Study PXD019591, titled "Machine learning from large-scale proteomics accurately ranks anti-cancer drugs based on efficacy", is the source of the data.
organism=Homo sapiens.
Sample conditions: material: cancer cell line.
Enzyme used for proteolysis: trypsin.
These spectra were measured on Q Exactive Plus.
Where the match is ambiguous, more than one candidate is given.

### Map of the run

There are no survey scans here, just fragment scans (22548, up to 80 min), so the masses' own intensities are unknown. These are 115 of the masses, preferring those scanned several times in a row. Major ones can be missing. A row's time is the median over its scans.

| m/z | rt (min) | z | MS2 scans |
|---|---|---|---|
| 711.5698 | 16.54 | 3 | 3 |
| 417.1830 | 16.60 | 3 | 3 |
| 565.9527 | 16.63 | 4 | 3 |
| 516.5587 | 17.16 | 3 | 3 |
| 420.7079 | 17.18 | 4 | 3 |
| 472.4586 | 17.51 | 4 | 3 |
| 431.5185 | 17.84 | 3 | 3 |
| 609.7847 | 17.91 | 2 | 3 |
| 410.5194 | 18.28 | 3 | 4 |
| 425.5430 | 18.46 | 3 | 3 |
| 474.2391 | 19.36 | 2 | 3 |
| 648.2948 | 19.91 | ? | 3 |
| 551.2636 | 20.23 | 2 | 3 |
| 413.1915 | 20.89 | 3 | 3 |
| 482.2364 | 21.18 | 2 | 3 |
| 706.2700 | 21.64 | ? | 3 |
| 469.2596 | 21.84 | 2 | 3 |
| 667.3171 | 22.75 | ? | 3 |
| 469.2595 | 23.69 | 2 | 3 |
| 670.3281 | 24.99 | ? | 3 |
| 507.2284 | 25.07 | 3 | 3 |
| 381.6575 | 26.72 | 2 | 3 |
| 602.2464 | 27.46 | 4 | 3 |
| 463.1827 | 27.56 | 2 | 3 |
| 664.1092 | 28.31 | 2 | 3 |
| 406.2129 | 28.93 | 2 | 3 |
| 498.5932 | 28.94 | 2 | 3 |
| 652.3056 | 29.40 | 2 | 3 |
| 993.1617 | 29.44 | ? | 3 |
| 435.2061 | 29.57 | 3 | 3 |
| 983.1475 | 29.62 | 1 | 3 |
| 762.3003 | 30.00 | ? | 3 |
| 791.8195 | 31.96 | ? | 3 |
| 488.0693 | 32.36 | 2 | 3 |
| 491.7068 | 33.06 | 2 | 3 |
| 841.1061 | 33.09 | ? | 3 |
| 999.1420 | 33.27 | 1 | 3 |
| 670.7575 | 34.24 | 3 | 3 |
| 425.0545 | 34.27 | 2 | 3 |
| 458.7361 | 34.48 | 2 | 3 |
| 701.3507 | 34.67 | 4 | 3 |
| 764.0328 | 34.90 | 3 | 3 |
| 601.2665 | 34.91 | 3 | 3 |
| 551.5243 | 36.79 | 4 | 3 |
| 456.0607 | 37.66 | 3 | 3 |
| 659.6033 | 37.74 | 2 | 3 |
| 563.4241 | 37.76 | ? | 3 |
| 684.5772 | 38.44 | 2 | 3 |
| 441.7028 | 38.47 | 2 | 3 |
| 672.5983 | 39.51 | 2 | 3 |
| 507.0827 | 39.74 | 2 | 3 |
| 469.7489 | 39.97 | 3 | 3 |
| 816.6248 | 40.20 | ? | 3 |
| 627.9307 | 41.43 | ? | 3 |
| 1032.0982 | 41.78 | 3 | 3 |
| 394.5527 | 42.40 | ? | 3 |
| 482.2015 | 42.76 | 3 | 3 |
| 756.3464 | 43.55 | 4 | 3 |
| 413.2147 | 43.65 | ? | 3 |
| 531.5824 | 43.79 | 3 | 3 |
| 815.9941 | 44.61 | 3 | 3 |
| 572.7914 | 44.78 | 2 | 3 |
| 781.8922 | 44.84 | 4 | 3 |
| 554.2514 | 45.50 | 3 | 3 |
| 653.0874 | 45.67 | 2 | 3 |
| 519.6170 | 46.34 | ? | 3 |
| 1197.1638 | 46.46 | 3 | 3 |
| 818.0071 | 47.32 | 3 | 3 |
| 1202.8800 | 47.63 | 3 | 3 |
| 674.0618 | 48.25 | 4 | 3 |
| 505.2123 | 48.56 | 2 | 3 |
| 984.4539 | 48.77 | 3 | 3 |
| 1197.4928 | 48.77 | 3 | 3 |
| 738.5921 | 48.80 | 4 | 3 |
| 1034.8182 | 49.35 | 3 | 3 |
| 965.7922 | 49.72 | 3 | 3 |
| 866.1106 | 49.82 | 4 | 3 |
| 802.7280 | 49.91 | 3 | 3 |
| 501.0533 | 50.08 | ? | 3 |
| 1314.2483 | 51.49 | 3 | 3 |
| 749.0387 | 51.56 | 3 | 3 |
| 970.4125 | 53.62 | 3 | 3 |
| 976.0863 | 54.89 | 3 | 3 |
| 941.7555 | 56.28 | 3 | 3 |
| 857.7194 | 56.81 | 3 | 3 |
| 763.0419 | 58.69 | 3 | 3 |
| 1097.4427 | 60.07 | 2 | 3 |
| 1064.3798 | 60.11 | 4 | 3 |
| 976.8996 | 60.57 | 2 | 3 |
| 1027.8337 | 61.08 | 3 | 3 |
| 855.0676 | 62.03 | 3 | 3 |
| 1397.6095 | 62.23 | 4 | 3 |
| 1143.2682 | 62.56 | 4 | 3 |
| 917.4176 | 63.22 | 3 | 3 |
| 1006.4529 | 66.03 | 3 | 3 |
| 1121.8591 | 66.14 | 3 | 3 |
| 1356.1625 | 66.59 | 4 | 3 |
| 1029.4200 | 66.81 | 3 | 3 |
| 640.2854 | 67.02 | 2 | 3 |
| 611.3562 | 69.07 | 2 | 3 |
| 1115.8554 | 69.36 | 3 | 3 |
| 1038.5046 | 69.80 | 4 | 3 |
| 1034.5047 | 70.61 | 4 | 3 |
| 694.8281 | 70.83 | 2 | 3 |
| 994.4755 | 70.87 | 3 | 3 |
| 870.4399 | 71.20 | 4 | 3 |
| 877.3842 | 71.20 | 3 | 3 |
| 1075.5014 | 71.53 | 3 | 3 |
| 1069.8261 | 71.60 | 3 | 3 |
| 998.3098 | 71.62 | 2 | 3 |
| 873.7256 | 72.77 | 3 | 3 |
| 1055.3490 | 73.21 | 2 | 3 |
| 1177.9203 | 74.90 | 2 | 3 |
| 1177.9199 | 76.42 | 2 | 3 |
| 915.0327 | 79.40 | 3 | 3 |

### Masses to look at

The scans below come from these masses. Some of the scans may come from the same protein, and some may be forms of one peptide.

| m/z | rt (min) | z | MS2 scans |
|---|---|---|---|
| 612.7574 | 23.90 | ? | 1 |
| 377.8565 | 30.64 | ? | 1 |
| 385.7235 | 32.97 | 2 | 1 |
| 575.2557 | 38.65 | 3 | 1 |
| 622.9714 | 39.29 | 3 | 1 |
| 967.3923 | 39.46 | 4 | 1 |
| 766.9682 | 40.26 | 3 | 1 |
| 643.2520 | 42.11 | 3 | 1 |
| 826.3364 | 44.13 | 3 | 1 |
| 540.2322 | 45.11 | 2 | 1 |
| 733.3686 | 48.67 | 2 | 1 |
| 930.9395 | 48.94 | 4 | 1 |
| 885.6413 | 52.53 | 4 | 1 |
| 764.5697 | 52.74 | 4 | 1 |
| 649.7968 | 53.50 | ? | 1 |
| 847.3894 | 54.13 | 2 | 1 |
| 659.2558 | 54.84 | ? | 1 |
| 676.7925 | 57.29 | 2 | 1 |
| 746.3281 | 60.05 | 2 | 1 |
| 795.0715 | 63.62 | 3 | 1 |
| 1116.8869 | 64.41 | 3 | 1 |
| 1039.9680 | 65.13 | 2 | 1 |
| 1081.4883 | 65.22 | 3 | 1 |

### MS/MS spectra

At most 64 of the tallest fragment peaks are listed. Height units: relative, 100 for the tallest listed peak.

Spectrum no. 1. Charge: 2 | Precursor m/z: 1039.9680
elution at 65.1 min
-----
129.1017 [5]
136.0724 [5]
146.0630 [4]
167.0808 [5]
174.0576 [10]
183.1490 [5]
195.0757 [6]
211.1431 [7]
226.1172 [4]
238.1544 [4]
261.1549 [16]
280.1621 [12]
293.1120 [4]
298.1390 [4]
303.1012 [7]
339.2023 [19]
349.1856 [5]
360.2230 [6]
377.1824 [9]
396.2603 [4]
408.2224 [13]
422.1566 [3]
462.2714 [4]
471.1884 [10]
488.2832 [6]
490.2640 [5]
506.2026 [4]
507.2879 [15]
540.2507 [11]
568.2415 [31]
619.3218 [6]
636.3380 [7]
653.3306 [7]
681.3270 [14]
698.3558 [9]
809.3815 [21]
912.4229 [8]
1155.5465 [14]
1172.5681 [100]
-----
Fragment assignments:
261.15 → y2 +NK
360.22 → y3 +V
488.28 → y4 +Q
619.32 → y5 +M
1172.57 → y10
174.06 → b1 +(ac)-M
303.10 → b2 +E
129.10 → y1-H2O
1155.55 → y10-NH3
698.36 → y12-H2O 2+
471.19 → b4-H3PO4
568.24 → b5-H3PO4
681.33 → b6-H3PO4
809.38 → b7-H3PO4
146.06 → a1
183.15 → int. PL-CO
211.14 → int. PL
226.12 → int. QP
339.20 → int. PLQ
506.20 → int. S(ph)PLQ
Candidate sequences:
* (ac)-MEVS(ph)PLQPVNENMQVNK (99%)
Protein: DNA topoisomerase 2-alpha (TOP2A, P11388)

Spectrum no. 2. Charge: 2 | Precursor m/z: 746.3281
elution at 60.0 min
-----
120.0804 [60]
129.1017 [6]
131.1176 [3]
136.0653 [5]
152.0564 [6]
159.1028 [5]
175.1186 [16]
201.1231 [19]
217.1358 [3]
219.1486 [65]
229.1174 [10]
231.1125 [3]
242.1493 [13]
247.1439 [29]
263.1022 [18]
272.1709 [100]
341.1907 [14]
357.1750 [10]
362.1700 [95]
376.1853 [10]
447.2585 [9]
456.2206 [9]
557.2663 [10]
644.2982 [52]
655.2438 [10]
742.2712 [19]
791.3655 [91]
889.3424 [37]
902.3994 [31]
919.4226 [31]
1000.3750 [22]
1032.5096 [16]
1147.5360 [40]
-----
Fragment assignments:
175.12 → y1 +R
272.17 → y2 +P
655.24 → y5 +TDS(ph)
742.27 → y6 +S
889.34 → y7 +F
247.14 → b2 +VF
362.17 → b3 +D
341.19 → y3-H3PO4
456.22 → y4-H3PO4
557.27 → y5-H3PO4
644.30 → y6-H3PO4
791.37 → y7-H3PO4
919.42 → y8-H3PO4
1000.38 → y8-NH3
1032.51 → y9-H3PO4
1147.54 → y10-H3PO4
219.15 → a2
201.12 → int. DL-CO
229.12 → int. DL
242.15 → int. LQ
263.10 → int. FD
357.18 → int. DLQ
376.19 → int. FDL
120.08 → imm(F)
Candidate sequences:
* VFDLQFSTDS(ph)PR (99%)
Protein: Condensin complex subunit 2 (NCAPH, Q15003)

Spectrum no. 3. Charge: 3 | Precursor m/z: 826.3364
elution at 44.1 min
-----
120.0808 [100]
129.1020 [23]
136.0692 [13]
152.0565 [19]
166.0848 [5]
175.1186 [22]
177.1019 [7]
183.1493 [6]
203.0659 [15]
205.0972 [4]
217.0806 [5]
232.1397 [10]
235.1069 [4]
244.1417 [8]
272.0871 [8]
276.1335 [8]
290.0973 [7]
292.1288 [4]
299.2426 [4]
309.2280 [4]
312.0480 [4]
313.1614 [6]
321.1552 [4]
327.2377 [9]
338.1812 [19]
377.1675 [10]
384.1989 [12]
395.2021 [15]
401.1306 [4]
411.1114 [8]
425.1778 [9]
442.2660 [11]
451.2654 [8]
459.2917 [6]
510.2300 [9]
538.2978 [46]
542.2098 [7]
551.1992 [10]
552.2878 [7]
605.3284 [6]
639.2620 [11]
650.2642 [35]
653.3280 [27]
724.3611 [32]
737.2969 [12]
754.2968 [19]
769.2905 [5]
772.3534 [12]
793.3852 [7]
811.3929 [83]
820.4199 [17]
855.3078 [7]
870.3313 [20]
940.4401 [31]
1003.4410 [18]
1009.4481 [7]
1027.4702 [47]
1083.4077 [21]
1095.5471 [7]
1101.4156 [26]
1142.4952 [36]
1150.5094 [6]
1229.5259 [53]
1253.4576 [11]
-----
Fragment assignments:
175.12 → y1 +R
338.18 → y2 +Y
451.27 → y3 +L
538.30 → y4 +S
653.33 → y5 +D
724.36 → y6 +A
811.39 → y7 +S
940.44 → y8 +E
1027.47 → y9 +S
1142.50 → y10 +D
1229.53 → y11 +S
244.14 → b2 +RS
870.33 → b8
1101.42 → b11 +SSG
769.29 → b15 2+
321.16 → y2-NH3
793.39 → y7-H2O
1009.45 → y9-H2O
313.16 → b3-H3PO4
384.20 → b4-H3PO4
551.20 → b5-H2O
650.26 → b6-H2O
737.30 → b7-H2O
772.35 → b8-H3PO4
1003.44 → b11-H3PO4
1083.41 → b11-H2O
542.21 → b11-H2O 2+
1150.51 → b12-H3PO4
177.10 → int. GF-CO
203.07 → int. SD
205.10 → int. GF
217.08 → int. SE
235.11 → int. FS
272.09 → int. SDS-H2O
290.10 → int. SDS
292.13 → int. SGF
120.08 → imm(F)
Candidate sequences:
* RSS(ph)ASVSDSSGFSDSESADSLYR (60%)
* RS(ph)SASVSDSSGFSDSESADSLYR (20%)
The peaks do not settle the modification site.
Protein: Regulator of cell cycle RGCC (RGCC, Q9H4X1)

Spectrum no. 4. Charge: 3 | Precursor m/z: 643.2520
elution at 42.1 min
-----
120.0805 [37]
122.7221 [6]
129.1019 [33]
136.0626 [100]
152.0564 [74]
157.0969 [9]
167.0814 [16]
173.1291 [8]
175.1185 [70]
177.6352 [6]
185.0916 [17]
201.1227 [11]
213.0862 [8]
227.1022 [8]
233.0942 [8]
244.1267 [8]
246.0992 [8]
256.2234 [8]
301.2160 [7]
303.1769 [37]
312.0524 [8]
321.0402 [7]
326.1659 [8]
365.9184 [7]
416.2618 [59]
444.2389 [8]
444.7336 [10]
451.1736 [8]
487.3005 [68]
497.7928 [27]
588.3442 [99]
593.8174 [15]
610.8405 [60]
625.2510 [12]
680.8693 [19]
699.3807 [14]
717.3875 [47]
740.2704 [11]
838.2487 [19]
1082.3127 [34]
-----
Fragment assignments:
175.12 → y1 +R
303.18 → y2 +Q
416.26 → y3 +I
487.30 → y4 +A
588.34 → y5 +T
717.39 → y6 +E
326.17 → b3 +LPD
838.25 → b7
1082.31 → b9 +ED
699.38 → y6-H2O
625.25 → b6-H3PO4
740.27 → b7-H3PO4
185.09 → int. PD-CO
213.09 → int. PD
Candidate sequences:
* LPDS(ph)DDDEDEETAIQR (99%)
Protein: Abscission/NoCut checkpoint regulator (ZFYVE19, Q96K21)

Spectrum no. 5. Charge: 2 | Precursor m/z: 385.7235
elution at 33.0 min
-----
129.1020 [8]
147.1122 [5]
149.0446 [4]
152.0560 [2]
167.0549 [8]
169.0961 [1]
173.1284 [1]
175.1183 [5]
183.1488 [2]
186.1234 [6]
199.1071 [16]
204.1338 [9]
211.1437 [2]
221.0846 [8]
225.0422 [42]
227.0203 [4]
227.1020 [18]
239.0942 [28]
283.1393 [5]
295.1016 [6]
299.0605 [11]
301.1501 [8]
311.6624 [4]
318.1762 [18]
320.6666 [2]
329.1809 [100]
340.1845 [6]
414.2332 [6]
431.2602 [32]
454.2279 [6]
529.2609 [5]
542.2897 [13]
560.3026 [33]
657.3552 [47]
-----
Fragment assignments:
147.11 → y1 +K
431.26 → y5
560.30 → y6 +E
657.36 → y7 +P
329.18 → y7 2+
211.14 → b2 +LP
340.18 → b3 +E
129.10 → y1-H2O
414.23 → y5-NH3
542.29 → y6-H2O
320.67 → y7-NH3 2+
183.15 → a2
199.11 → int. PE-CO
227.10 → int. PE
Candidate sequences:
* LPEAAAAK (95%)
Protein: E3 ubiquitin-protein ligase MARCHF11 (MARCHF11, A6NNE9)

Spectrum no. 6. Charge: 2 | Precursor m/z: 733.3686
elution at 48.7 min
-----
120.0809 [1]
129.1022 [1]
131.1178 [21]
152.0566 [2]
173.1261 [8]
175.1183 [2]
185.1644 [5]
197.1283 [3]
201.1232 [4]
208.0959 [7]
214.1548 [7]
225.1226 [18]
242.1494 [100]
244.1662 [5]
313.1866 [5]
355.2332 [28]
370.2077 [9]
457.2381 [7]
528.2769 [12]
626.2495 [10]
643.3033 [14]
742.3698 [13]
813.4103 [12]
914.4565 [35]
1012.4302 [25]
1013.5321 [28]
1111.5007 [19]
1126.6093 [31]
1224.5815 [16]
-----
Fragment assignments:
244.17 → y2 +PK
626.25 → y6
1012.43 → y10
1111.50 → y11 +V
1224.58 → y12 +I
242.15 → b2 +IQ
355.23 → b3 +I
129.10 → y1-H2O
313.19 → y3-H3PO4
370.21 → y4-H3PO4
457.24 → y5-H3PO4
528.28 → y6-H3PO4
643.30 → y7-H3PO4
742.37 → y8-H3PO4
813.41 → y9-H3PO4
914.46 → y10-H3PO4
1013.53 → y11-H3PO4
1126.61 → y12-H3PO4
225.12 → b2-NH3
214.15 → a2
173.13 → int. VT-CO
201.12 → int. VT
Candidate sequences:
* IQIVTAVDASGS(ph)PK (98%)
Protein: Nuclear receptor subfamily 2 group C member 2 (NR2C2, P49116)

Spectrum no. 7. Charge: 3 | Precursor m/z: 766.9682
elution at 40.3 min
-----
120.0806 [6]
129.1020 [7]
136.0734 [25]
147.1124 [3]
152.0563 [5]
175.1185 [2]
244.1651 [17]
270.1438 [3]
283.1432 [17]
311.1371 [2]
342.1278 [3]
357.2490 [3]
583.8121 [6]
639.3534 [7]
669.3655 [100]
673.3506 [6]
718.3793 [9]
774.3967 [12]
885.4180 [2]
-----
Fragment assignments:
147.11 → y1 +K
244.17 → y2 +P
357.25 → y3 +L
673.35 → y6 +SND
774.40 → y7 +T
311.14 → b2 +YF
129.10 → y1-H2O
283.14 → a2
120.08 → imm(F)
136.07 → imm(Y)
Candidate sequences:
* YFDNKDDDS(ph)DTETSNDLPK (70%)
* YFDNKDDDSDT(ph)ETSNDLPK (15%)
The peaks do not settle the modification site.
Protein: Zinc finger protein 639 (ZNF639, Q9UID6)

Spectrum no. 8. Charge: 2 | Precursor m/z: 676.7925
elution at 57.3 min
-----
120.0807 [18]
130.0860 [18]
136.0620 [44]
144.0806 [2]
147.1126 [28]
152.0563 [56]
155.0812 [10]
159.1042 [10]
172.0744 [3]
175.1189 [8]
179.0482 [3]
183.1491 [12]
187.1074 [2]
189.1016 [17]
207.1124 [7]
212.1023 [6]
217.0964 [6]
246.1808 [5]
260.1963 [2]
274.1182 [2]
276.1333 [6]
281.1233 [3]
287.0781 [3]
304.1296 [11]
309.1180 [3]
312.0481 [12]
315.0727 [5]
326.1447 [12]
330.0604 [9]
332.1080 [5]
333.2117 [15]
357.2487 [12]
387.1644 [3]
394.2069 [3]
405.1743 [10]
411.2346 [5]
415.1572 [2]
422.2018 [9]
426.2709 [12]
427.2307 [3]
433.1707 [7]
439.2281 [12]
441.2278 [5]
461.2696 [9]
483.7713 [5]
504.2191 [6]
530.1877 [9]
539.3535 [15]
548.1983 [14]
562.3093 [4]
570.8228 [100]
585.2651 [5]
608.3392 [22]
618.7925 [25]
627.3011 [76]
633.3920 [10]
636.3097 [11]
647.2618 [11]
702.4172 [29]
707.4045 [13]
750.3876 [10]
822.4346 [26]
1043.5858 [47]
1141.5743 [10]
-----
Fragment assignments:
147.11 → y1 +K
246.18 → y2 +V
333.21 → y3 +S
461.27 → y4 +Q
608.34 → y5 +F
707.40 → y6 +V
822.43 → y7 +D
315.07 → b2 +S(ph)F
130.09 → y1-NH3
217.10 → b2-H3PO4
304.13 → b3-H3PO4
433.17 → b4-H3PO4
548.20 → b5-H3PO4
647.26 → b6-H3PO4
287.08 → a2
332.11 → int. SED
120.08 → imm(F)
Candidate sequences:
* S(ph)FSEDVFQSVK (95%)
Protein: A-kinase anchor protein 11 (AKAP11, Q9UKA4)

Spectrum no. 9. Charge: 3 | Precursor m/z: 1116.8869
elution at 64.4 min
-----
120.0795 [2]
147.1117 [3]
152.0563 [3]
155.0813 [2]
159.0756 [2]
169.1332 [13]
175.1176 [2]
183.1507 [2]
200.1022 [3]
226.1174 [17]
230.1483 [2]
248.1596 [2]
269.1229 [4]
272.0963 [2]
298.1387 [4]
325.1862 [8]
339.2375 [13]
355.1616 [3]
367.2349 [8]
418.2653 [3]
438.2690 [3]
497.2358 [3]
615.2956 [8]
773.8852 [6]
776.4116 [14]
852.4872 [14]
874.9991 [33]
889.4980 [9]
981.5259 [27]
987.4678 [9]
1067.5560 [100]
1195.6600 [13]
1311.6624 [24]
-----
Fragment assignments:
147.11 → y1 +K
248.16 → y2 +T
418.27 → y4 +GL
987.47 → y9
1311.66 → y12 +PQV
367.23 → b4
852.49 → b9
981.53 → b10 +E
230.15 → y2-H2O
776.41 → y8-H3PO4
889.50 → y9-H3PO4
339.24 → a4
298.14 → int. EPA
325.19 → int. PQV
438.27 → int. LPQV
497.24 → int. PAEAQ
615.30 → int. PSSTIE
Candidate sequences:
* LGPVPSSTIEPAEAQSASSDLPQVLSTS(ph)TGLTK (30%)
* LGPVPSSTIEPAEAQSASSDLPQVLS(ph)TSTGLTK (25%)
* LGPVPSSTIEPAEAQSASSDLPQVLST(ph)STGLTK (20%)
* LGPVPSSTIEPAEAQSASSDLPQVLSTST(ph)GLTK (15%)
The peaks do not settle the modification site.
Protein: a variant or close relative of RNA-binding protein 26 (RBM26, Q5T8P6)

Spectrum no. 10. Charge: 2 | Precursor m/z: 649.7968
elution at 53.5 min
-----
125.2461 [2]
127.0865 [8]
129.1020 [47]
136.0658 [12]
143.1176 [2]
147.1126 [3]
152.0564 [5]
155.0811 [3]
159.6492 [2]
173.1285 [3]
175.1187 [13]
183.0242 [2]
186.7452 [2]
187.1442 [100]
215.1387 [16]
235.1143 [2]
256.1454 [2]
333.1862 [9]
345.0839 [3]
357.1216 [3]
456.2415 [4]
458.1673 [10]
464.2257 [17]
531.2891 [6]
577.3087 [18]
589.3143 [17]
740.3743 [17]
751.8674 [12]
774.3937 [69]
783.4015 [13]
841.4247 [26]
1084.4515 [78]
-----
Fragment assignments:
175.12 → y1 +R
333.19 → y3 +AS
464.23 → y4 +M
577.31 → y5 +I
740.37 → y6 +Y
841.42 → y7 +T
1084.45 → y8 +Y(ph)
215.14 → b2 +TI
458.17 → b3 +Y(ph)
187.14 → a2
345.08 → int. Y(ph)T
357.12 → int. IY(ph)
Candidate sequences:
* TIY(ph)TYIMASR (99%)
Protein: SLAM family member 5 (CD84, Q9UIB8)

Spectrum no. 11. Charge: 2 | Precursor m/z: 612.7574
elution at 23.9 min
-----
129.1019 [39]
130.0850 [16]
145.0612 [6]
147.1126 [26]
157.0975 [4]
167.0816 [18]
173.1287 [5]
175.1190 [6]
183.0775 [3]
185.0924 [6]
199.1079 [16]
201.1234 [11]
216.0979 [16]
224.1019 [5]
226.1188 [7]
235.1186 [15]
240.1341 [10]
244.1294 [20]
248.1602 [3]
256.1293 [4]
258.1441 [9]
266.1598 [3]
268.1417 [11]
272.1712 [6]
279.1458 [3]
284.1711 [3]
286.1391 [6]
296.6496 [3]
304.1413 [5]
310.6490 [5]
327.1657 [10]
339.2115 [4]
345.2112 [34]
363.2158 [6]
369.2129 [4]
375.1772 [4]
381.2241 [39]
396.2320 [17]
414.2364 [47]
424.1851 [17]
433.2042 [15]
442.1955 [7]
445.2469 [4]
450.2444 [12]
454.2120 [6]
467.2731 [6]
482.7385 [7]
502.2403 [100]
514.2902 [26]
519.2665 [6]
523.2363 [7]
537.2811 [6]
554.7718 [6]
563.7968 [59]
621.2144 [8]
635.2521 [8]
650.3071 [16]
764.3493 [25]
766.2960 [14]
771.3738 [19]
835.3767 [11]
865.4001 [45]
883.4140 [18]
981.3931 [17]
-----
Fragment assignments:
147.11 → y1 +K
284.17 → y2 +H
381.22 → y3 +P
635.25 → y5 +SS(ph)
766.30 → y6 +M
981.39 → y8 +TN
145.06 → b2 +SG
244.13 → b3 +V
129.10 → y1-H2O
130.09 → y1-NH3
266.16 → y2-H2O
363.22 → y3-H2O
450.24 → y4-H3PO4
537.28 → y5-H3PO4
883.41 → y8-H3PO4
226.12 → b3-H2O
327.17 → b4-H2O
442.20 → b5-NH3
240.13 → int. GVT-H2O
258.14 → int. GVT
Candidate sequences:
* SGVTNMSS(ph)PHK (98%)
Protein: TBC1 domain family member 13 (TBC1D13, Q9NVG8)

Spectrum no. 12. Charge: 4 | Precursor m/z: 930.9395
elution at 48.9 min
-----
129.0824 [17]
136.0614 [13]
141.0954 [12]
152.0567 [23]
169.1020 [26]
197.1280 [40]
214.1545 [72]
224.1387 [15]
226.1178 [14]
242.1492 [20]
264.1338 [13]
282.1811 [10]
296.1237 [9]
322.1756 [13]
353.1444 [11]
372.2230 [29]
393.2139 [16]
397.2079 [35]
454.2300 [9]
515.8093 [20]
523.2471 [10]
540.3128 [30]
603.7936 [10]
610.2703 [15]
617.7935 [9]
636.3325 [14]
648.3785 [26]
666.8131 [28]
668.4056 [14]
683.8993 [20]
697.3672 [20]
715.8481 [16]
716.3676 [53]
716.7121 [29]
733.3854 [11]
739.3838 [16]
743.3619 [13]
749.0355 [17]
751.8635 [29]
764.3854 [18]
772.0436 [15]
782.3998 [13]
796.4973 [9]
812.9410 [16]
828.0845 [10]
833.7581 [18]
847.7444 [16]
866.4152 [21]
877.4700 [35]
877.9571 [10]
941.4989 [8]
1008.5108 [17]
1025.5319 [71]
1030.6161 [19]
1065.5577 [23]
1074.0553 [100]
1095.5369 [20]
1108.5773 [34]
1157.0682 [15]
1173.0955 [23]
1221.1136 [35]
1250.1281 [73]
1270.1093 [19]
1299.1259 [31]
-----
Fragment assignments:
372.22 → y3 +PQK
540.31 → y5 +PA
668.41 → y6 +K
796.50 → y7 +K
1030.62 → y9 +PH
515.81 → y9 2+
697.37 → y12 2+ +PVS(ph)
749.04 → y20 3+
242.15 → b2 +QL
782.40 → b8
648.38 → y12-H3PO4 2+
683.90 → y13-H3PO4 2+
812.94 → y15-H3PO4 2+
941.50 → y17-H3PO4 2+
1025.53 → y19-H3PO4 2+
1074.06 → y20-H3PO4 2+
1299.13 → y24-H3PO4 2+
224.14 → b2-H2O
322.18 → b3-NH3
393.21 → b4-NH3
764.39 → b8-H2O
877.47 → b9-H2O
1008.51 → b10-H2O
214.15 → a2
197.13 → int. PV
226.12 → int. PQ
282.18 → int. LPA
397.21 → int. PALD
454.23 → int. PALDG
523.25 → int. PPAQE
Candidate sequences:
* QLPALDGSLMGPES(ph)PPAQEEEAPVS(ph)PHKKPAPQK (85%)
Protein: Protein KRI1 homolog (KRI1, Q8N9T8)

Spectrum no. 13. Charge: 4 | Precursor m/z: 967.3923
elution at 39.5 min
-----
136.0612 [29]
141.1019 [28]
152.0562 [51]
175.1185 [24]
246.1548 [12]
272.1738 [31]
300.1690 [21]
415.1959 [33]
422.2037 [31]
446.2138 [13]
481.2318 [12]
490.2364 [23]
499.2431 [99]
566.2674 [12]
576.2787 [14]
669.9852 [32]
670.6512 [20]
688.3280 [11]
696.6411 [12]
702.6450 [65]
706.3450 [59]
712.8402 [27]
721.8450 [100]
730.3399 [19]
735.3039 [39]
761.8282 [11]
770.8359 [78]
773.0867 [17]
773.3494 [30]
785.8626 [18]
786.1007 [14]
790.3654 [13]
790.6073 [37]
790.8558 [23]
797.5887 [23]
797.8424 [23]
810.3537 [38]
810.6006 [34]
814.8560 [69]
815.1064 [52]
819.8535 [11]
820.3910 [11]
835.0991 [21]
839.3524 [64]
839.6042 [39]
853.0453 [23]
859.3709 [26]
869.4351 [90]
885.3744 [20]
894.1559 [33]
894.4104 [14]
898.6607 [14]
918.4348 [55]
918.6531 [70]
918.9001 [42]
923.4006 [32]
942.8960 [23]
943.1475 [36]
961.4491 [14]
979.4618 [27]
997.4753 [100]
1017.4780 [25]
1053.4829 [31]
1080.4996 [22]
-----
Fragment assignments:
175.12 → y1 +R
246.15 → y2 +A
706.35 → y8
422.20 → y9 2+ +H
997.48 → y11 +PG
499.24 → y11 2+
770.84 → y16 2+
735.30 → y22 3+
300.17 → b2 +IW
415.20 → b3 +D
688.33 → y8-H2O
979.46 → y11-H2O
490.24 → y11-H2O 2+
576.28 → y13-H3PO4 2+
721.85 → y16-H3PO4 2+
761.83 → y16-H2O 2+
1017.48 → b9-H3PO4
272.17 → a2
942.90 → parent-H3PO4 4+
943.15 → parent-H3PO4 4+ M+1
Candidate sequences:
* IWDPT(ph)PSHTPAGAAT(ph)PGRGDT(ph)PGHAT(ph)PGHGGATSSAR (30%)
* IWDPTPS(ph)HTPAGAAT(ph)PGRGDT(ph)PGHAT(ph)PGHGGATSSAR (20%)
* IWDPTPSHT(ph)PAGAAT(ph)PGRGDT(ph)PGHAT(ph)PGHGGATSSAR (20%)
* IWDPT(ph)PSHT(ph)PAGAATPGRGDT(ph)PGHAT(ph)PGHGGATSSAR (5%)
The peaks do not settle the modification site.
Protein: Splicing factor 3B subunit 1 (SF3B1, O75533), if the peptide is right

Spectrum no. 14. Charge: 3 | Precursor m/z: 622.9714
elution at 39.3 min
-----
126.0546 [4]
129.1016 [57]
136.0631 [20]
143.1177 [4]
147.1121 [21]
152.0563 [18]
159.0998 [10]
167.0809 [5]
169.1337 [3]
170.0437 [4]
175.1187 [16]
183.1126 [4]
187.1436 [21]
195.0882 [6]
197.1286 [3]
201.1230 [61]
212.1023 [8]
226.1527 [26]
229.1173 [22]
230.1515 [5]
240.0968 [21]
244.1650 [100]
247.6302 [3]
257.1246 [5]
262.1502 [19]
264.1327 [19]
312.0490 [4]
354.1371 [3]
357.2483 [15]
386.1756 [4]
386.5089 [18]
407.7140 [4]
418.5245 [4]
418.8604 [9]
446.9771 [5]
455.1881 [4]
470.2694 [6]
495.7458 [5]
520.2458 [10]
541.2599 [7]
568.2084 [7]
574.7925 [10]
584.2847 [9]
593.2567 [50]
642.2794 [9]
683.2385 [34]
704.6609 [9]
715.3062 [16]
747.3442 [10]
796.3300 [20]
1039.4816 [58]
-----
Fragment assignments:
147.11 → y1 +K
244.17 → y2 +P
357.25 → y3 +I
715.31 → y5 +Y(ph)D
1039.48 → y8 +PNI
520.25 → y8 2+
229.12 → b2 +VE
129.10 → y1-H2O
226.15 → y2-H2O
201.12 → a2
683.24 → int. PNIY(ph)D
796.33 → int. PNIY(ph)DI
Candidate sequences:
* VEQQNTKPNIY(ph)DIPK (99%)
Protein: Cas scaffolding protein family member 4 (CASS4, Q9NQ75)

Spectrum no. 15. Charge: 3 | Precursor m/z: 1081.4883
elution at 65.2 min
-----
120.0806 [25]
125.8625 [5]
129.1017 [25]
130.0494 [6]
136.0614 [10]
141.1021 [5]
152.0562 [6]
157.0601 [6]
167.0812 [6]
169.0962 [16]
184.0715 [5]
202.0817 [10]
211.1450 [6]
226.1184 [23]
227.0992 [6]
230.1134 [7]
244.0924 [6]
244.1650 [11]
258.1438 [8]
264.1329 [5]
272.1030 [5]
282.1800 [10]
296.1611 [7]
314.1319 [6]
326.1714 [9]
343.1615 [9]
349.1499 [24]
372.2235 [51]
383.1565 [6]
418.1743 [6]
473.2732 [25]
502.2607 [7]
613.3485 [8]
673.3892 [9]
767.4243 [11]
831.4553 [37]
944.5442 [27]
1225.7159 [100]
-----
Fragment assignments:
372.22 → y3 +PQK
473.27 → y4 +T
673.39 → y6 +TV
831.46 → y8 +SA
944.54 → y9 +L
1225.72 → y12 +PAL
202.08 → b2 +NS
349.15 → b3 +F
129.10 → y1-H2O
258.14 → y2-NH3
184.07 → b2-H2O
418.17 → b4-H2O
141.10 → int. PA-CO
169.10 → int. PA
226.12 → int. PQ
282.18 → int. PAL
314.13 → int. PTD
120.08 → imm(F)
Candidate sequences:
* NSFSFSDEKLNS(ph)PTDST(ph)PALLSATVTPQK (25%)
* NSFSFS(ph)DEKLNS(ph)PTDSTPALLSATVTPQK (15%)
* NSFSFSDEKLNS(ph)PTDS(ph)TPALLSATVTPQK (15%)
* NSFSFSDEKLNS(ph)PT(ph)DSTPALLSATVTPQK (10%)
The peaks do not settle the modification site.
Protein: Regulator of cell cycle RGCC (RGCC, Q9H4X1), if the peptide is right

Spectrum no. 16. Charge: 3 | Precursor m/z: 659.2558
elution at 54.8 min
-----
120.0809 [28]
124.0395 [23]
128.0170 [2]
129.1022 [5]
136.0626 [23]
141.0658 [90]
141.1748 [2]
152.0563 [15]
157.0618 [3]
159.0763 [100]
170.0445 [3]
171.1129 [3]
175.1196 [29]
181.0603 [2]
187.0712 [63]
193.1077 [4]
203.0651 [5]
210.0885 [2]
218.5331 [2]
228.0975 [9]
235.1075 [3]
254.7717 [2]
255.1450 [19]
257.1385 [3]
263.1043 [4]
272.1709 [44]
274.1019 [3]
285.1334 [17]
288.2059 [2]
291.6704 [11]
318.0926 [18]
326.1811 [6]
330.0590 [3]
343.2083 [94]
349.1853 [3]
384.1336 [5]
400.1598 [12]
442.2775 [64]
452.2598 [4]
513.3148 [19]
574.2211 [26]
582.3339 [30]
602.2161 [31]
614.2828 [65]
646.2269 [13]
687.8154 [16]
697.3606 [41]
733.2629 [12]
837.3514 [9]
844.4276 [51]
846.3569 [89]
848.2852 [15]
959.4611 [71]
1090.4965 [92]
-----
Fragment assignments:
175.12 → y1 +R
272.17 → y2 +P
343.21 → y3 +A
442.28 → y4 +V
513.31 → y5 +A
187.07 → b2 +GE
274.10 → b3 +S
255.15 → y2-NH3
326.18 → y3-NH3
582.33 → y6-H3PO4
291.67 → y6-H3PO4 2+
697.36 → y7-H3PO4
349.19 → y7-H3PO4 2+
844.43 → y8-H3PO4
959.46 → y9-H3PO4
1090.50 → y10-H3PO4
614.28 → y11-H3PO4 2+
687.82 → y12-H3PO4 2+
846.36 → y15-H3PO4 2+
159.08 → a2
171.11 → int. AV
203.07 → int. SD
235.11 → int. DF-CO
257.14 → int. FH-CO
263.10 → int. DF
285.13 → int. FH
318.09 → int. SDD
384.13 → int. HMD
400.16 → int. DFH
120.08 → imm(F)
Candidate sequences:
* GESDDFHMDFDS(ph)AVAPR (99%)
Protein: DNA topoisomerase 2-alpha (TOP2A, P11388)

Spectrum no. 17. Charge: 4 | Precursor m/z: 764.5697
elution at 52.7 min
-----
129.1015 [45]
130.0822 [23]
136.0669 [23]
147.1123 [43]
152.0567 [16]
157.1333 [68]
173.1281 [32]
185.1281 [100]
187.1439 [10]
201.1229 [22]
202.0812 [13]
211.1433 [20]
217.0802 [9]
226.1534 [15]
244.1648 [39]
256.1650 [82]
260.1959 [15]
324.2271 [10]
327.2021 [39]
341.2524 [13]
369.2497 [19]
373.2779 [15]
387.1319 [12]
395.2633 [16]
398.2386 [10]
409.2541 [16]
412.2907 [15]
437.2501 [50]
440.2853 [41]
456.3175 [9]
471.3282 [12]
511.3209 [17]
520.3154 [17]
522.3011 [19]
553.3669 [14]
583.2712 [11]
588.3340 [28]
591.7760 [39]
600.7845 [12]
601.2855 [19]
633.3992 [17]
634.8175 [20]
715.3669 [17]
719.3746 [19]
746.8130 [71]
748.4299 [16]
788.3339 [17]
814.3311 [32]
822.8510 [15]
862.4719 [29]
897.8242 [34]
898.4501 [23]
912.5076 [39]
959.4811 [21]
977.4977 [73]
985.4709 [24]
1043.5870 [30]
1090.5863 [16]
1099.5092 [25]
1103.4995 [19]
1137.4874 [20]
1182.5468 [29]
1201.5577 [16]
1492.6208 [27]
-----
Fragment assignments:
147.11 → y1 +K
244.16 → y2 +P
588.33 → y5 +SEK
719.37 → y6 +M
1137.49 → y9 +C(cam)EE
1492.62 → y12 +PEE
746.81 → y12 2+
185.13 → b2 +LA
256.17 → b3 +A
369.25 → b4 +L
440.29 → b5 +A
553.37 → b6 +L
129.10 → y1-H2O
226.15 → y2-H2O
788.33 → y13-H3PO4 2+
157.13 → a2
341.25 → a4
412.29 → a5
327.20 → int. AALA
Candidate sequences:
* LAALALASSENS(ph)SST(ph)PEEC(cam)EEMSEKPK (20%)
* LAALALAS(ph)SENSSST(ph)PEEC(cam)EEMSEKPK (15%)
* LAALALASS(ph)ENSSST(ph)PEEC(cam)EEMSEKPK (15%)
* LAALALASSENSS(ph)ST(ph)PEEC(cam)EEMSEKPK (10%)
The peaks do not settle the modification site.
Protein: Nucleolar protein 56 (NOP56, O00567), if the peptide is right

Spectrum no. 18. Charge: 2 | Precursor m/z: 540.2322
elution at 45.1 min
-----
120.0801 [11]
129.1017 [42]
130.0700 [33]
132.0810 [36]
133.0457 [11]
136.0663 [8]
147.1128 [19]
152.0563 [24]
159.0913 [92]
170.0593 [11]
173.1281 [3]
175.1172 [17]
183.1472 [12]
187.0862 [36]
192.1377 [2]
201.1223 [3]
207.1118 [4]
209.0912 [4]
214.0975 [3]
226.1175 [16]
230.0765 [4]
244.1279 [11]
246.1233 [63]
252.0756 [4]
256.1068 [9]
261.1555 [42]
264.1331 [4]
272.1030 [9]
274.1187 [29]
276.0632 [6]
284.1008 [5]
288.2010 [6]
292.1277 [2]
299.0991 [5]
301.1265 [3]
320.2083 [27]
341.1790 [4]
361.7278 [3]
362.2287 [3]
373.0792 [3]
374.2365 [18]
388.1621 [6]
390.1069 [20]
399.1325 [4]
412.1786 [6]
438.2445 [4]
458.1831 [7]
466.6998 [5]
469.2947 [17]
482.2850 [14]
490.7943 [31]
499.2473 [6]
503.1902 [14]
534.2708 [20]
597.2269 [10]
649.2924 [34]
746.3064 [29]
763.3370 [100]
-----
Fragment assignments:
175.12 → y1 +R
288.20 → y2 +L
301.13 → b2 +WN
388.16 → b3 +S
503.19 → b4 +D
284.10 → b2-NH3
159.09 → imm(W)
Candidate sequences:
* WNSDEC(cam)LR (90%)
Protein: Bone morphogenetic protein receptor type-1A (BMPR1A, P36894)

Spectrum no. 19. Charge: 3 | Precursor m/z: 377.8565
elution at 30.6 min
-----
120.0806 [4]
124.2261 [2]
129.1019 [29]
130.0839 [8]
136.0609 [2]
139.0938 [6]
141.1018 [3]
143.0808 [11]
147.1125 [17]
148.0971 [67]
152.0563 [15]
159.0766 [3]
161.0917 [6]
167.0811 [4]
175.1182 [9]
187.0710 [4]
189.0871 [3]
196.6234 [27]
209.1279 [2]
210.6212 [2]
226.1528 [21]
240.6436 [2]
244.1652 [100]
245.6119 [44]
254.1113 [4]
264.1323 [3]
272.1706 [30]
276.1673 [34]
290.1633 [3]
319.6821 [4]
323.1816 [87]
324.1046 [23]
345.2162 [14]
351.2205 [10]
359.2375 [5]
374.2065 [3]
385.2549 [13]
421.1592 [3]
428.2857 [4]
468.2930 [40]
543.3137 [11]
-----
Fragment assignments:
147.11 → y1 +K
244.17 → y2 +P
428.29 → y4 +AI
543.31 → y5 +D
324.10 → b2 +RS(ph)
421.16 → b3 +P
129.10 → y1-H2O
130.08 → y1-NH3
226.15 → y2-H2O
323.18 → b3-H3PO4
210.62 → b4-H3PO4 2+
Candidate sequences:
* RS(ph)PPADAIPK (99%)
Protein: Regulator of chromosome condensation (RCC1, P18754)

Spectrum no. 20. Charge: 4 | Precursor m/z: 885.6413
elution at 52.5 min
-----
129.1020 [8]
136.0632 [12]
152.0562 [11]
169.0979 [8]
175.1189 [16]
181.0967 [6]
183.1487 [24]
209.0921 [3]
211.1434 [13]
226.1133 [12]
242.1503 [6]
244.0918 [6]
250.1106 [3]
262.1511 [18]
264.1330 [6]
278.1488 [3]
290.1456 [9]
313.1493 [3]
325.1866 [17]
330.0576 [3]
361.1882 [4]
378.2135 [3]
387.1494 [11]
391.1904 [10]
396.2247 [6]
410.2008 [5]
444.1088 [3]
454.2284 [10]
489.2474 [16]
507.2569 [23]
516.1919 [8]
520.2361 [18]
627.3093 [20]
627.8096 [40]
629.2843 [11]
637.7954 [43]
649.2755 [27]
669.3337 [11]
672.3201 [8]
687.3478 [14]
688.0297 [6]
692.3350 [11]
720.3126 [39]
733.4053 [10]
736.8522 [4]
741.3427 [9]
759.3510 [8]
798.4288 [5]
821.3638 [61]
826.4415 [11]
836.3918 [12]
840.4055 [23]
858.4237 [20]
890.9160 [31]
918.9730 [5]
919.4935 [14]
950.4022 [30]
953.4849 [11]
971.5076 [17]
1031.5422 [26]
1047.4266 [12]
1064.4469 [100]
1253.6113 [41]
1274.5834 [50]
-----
Fragment assignments:
175.12 → y1 +R
262.15 → y2 +S
391.19 → y3 +E
520.24 → y4 +E
649.28 → y5 +E
720.31 → y6 +A
821.36 → y7 +T
950.40 → y8 +E
1064.45 → y9 +N
1274.58 → y11 +PL
637.80 → y11 2+
890.92 → y16 2+
169.10 → b2 +AP
672.32 → b7
759.35 → b8 +S
858.42 → b9 +V
971.51 → b10 +I
1047.43 → y9-NH3
629.28 → y11-NH3 2+
741.34 → b8-H2O
840.41 → b9-H2O
953.48 → b10-H2O
183.15 → int. PL-CO
211.14 → int. PL
242.15 → int. IQ
244.09 → int. NE
313.15 → int. PSQ
325.19 → int. PLN
410.20 → int. PPSQ
454.23 → int. PLNE
507.26 → int. PPPSQ
Candidate sequences:
* APVSSTESVIQSNT(ph)PT(ph)PPPSQPLNETAEEESR (60%)
* APVSSTESVIQS(ph)NTPT(ph)PPPSQPLNETAEEESR (25%)
* APVSSTESVIQS(ph)NT(ph)PTPPPSQPLNETAEEESR (15%)
The peaks do not settle the modification site.
Protein: Echinoderm microtubule-associated protein-like 4 (EML4, Q9HC35)

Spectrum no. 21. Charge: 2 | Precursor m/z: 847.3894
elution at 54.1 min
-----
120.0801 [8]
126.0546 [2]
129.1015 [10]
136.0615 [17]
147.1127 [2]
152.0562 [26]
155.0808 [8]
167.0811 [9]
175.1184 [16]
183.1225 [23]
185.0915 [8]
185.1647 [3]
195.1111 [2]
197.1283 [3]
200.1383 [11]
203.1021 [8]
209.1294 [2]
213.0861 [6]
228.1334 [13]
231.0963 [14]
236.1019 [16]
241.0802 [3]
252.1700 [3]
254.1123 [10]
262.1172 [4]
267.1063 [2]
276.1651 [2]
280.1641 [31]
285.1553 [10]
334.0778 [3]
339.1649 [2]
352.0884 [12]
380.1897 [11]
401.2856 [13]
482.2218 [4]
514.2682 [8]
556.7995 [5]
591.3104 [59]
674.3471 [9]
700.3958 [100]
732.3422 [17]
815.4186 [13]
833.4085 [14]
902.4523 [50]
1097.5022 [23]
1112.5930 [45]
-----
Fragment assignments:
175.12 → y1 +R
401.29 → y3 +II
700.40 → y6 +PSD
815.42 → y7 +D
902.45 → y8 +S
1112.59 → y10 +PL
556.80 → y10 2+
732.34 → y13 2+ +PSS(ph)
231.10 → b2 +TE
591.31 → y11-H3PO4 2+
213.09 → b2-H2O
203.10 → a2
167.08 → int. PS-H2O
185.09 → int. PS
334.08 → int. PSS(ph)-H2O
352.09 → int. PSS(ph)
Candidate sequences:
* TEPSS(ph)PLSDPSDIIR (95%)
Protein: Zinc finger and BTB domain-containing protein 21 (ZBTB21, Q9ULJ3)

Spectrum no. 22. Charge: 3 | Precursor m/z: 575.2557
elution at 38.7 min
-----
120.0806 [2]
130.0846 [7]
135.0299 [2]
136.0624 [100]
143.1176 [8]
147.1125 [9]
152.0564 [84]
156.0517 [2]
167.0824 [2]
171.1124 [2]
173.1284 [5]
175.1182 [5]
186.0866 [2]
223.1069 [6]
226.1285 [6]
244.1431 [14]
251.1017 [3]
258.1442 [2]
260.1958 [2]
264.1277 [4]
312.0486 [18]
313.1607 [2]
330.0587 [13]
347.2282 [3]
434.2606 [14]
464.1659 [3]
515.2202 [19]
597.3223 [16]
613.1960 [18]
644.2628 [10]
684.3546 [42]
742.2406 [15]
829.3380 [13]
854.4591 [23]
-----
Fragment assignments:
147.11 → y1 +K
260.20 → y2 +L
347.23 → y3 +S
434.26 → y4 +S
597.32 → y5 +Y
684.35 → y6 +S
854.46 → y8 +GL
613.20 → b5
742.24 → b6 +E
464.17 → b8 2+ +QG
130.08 → y1-NH3
226.13 → b2-H3PO4
313.16 → b3-H3PO4
515.22 → b5-H3PO4
644.26 → b6-H3PO4
829.34 → b8-H3PO4
143.12 → int. GL-CO
171.11 → int. GL
186.09 → int. QG
223.11 → int. SY-CO
251.10 → int. SY
258.14 → int. GLS
Candidate sequences:
* RS(ph)SSDEQGLSYSSLK (60%)
* RSS(ph)SDEQGLSYSSLK (30%)
* RSSS(ph)DEQGLSYSSLK (10%)
The peaks do not settle the modification site.
Protein: Interleukin-1 receptor accessory protein (IL1RAP, Q9NPH3)

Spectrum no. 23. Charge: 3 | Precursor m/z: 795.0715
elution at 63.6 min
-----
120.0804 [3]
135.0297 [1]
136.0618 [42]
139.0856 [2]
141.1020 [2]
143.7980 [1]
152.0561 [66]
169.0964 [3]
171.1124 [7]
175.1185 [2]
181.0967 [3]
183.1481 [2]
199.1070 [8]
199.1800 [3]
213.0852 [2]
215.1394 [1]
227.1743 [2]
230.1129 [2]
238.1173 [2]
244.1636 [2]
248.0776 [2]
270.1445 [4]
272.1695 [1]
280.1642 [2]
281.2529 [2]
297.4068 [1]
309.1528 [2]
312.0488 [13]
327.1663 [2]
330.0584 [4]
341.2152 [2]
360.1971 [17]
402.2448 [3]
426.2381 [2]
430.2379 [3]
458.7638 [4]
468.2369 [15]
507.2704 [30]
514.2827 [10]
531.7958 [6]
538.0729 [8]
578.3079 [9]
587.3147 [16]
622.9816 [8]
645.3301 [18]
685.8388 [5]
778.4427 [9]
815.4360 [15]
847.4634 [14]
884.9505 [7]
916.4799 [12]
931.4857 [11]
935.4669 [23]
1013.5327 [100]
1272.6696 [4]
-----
Fragment assignments:
175.12 → y1 +R
360.20 → y3 +GQ
238.12 → y4 2+ +D
645.33 → y6 +GL
815.44 → y8 +GL
916.48 → y9 +T
1013.53 → y10 +P
507.27 → y10 2+
199.11 → b2 +TP
270.14 → b3 +A
778.44 → b8
181.10 → b2-H2O
847.46 → b9-H3PO4
171.11 → a2
141.10 → int. PA-CO
169.10 → int. PA
199.18 → int. LL-CO
227.17 → int. LL
230.11 → int. TQ
309.15 → int. PTQ-H2O
327.17 → int. PTQ
341.22 → int. GLGL
Candidate sequences:
* TPAPQGLLS(ph)PTQVPTGLGLDGQR (95%)
* TPAPQGLLSPT(ph)QVPTGLGLDGQR (5%)
The peaks do not settle the modification site.
Protein: CDK5 and ABL1 enzyme substrate 2 (CABLES2, Q9BTV7)

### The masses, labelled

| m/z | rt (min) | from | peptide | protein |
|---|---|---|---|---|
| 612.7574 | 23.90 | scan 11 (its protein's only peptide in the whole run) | SGVTNMSS(ph)PHK | TBC1D13 (rests on one peptide) |
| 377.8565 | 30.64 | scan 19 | RS(ph)PPADAIPK | RCC1 |
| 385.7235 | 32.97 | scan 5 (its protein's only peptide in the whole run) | LPEAAAAK | MARCHF11 (rests on one peptide) |
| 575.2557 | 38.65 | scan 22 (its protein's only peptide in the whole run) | RS(ph)SSDEQGLSYSSLK (site uncertain) | IL1RAP (rests on one peptide) |
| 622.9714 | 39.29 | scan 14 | VEQQNTKPNIY(ph)DIPK | CASS4 |
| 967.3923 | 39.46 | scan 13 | IWDPT(ph)PSHTPAGAAT(ph)PGRGDT(ph)PGHAT(ph)PGHGGATSSAR (only a guess) | SF3B1, if the peptide is right |
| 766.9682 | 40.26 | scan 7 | YFDNKDDDS(ph)DTETSNDLPK (site uncertain) | ZNF639 |
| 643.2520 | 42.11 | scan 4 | LPDS(ph)DDDEDEETAIQR | ZFYVE19 |
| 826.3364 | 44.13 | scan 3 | RSS(ph)ASVSDSSGFSDSESADSLYR (site uncertain) | RGCC |
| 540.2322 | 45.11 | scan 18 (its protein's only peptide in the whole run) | WNSDEC(cam)LR | BMPR1A (rests on one peptide) |
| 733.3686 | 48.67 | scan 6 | IQIVTAVDASGS(ph)PK | NR2C2 |
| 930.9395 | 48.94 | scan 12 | QLPALDGSLMGPES(ph)PPAQEEEAPVS(ph)PHKKPAPQK | KRI1 |
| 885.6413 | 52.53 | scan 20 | APVSSTESVIQSNT(ph)PT(ph)PPPSQPLNETAEEESR (site uncertain) | EML4 |
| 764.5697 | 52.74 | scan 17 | LAALALASSENS(ph)SST(ph)PEEC(cam)EEMSEKPK (only a guess) | NOP56, if the peptide is right |
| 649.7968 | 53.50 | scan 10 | TIY(ph)TYIMASR | CD84 |
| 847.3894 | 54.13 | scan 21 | TEPSS(ph)PLSDPSDIIR | ZBTB21 |
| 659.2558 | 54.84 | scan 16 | GESDDFHMDFDS(ph)AVAPR | TOP2A |
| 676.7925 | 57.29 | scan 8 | S(ph)FSEDVFQSVK | AKAP11 |
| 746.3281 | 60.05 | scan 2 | VFDLQFSTDS(ph)PR | NCAPH |
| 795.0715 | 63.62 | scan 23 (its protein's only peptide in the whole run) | TPAPQGLLS(ph)PTQVPTGLGLDGQR (site uncertain) | CABLES2 (rests on one peptide) |
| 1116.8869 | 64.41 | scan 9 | LGPVPSSTIEPAEAQSASSDLPQVLSTS(ph)TGLTK (site uncertain) | a variant or close relative of RBM26 |
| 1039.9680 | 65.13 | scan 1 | (ac)-MEVS(ph)PLQPVNENMQVNK | TOP2A |
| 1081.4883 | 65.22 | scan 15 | NSFSFSDEKLNS(ph)PTDST(ph)PALLSATVTPQK (only a guess) | RGCC, if the peptide is right |

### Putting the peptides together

- Scans 1 and 16: 2 peptides of DNA topoisomerase 2-alpha (TOP2A, P11388). These scans cover residues 1-17 and 1493-1509 of its 1531 residues.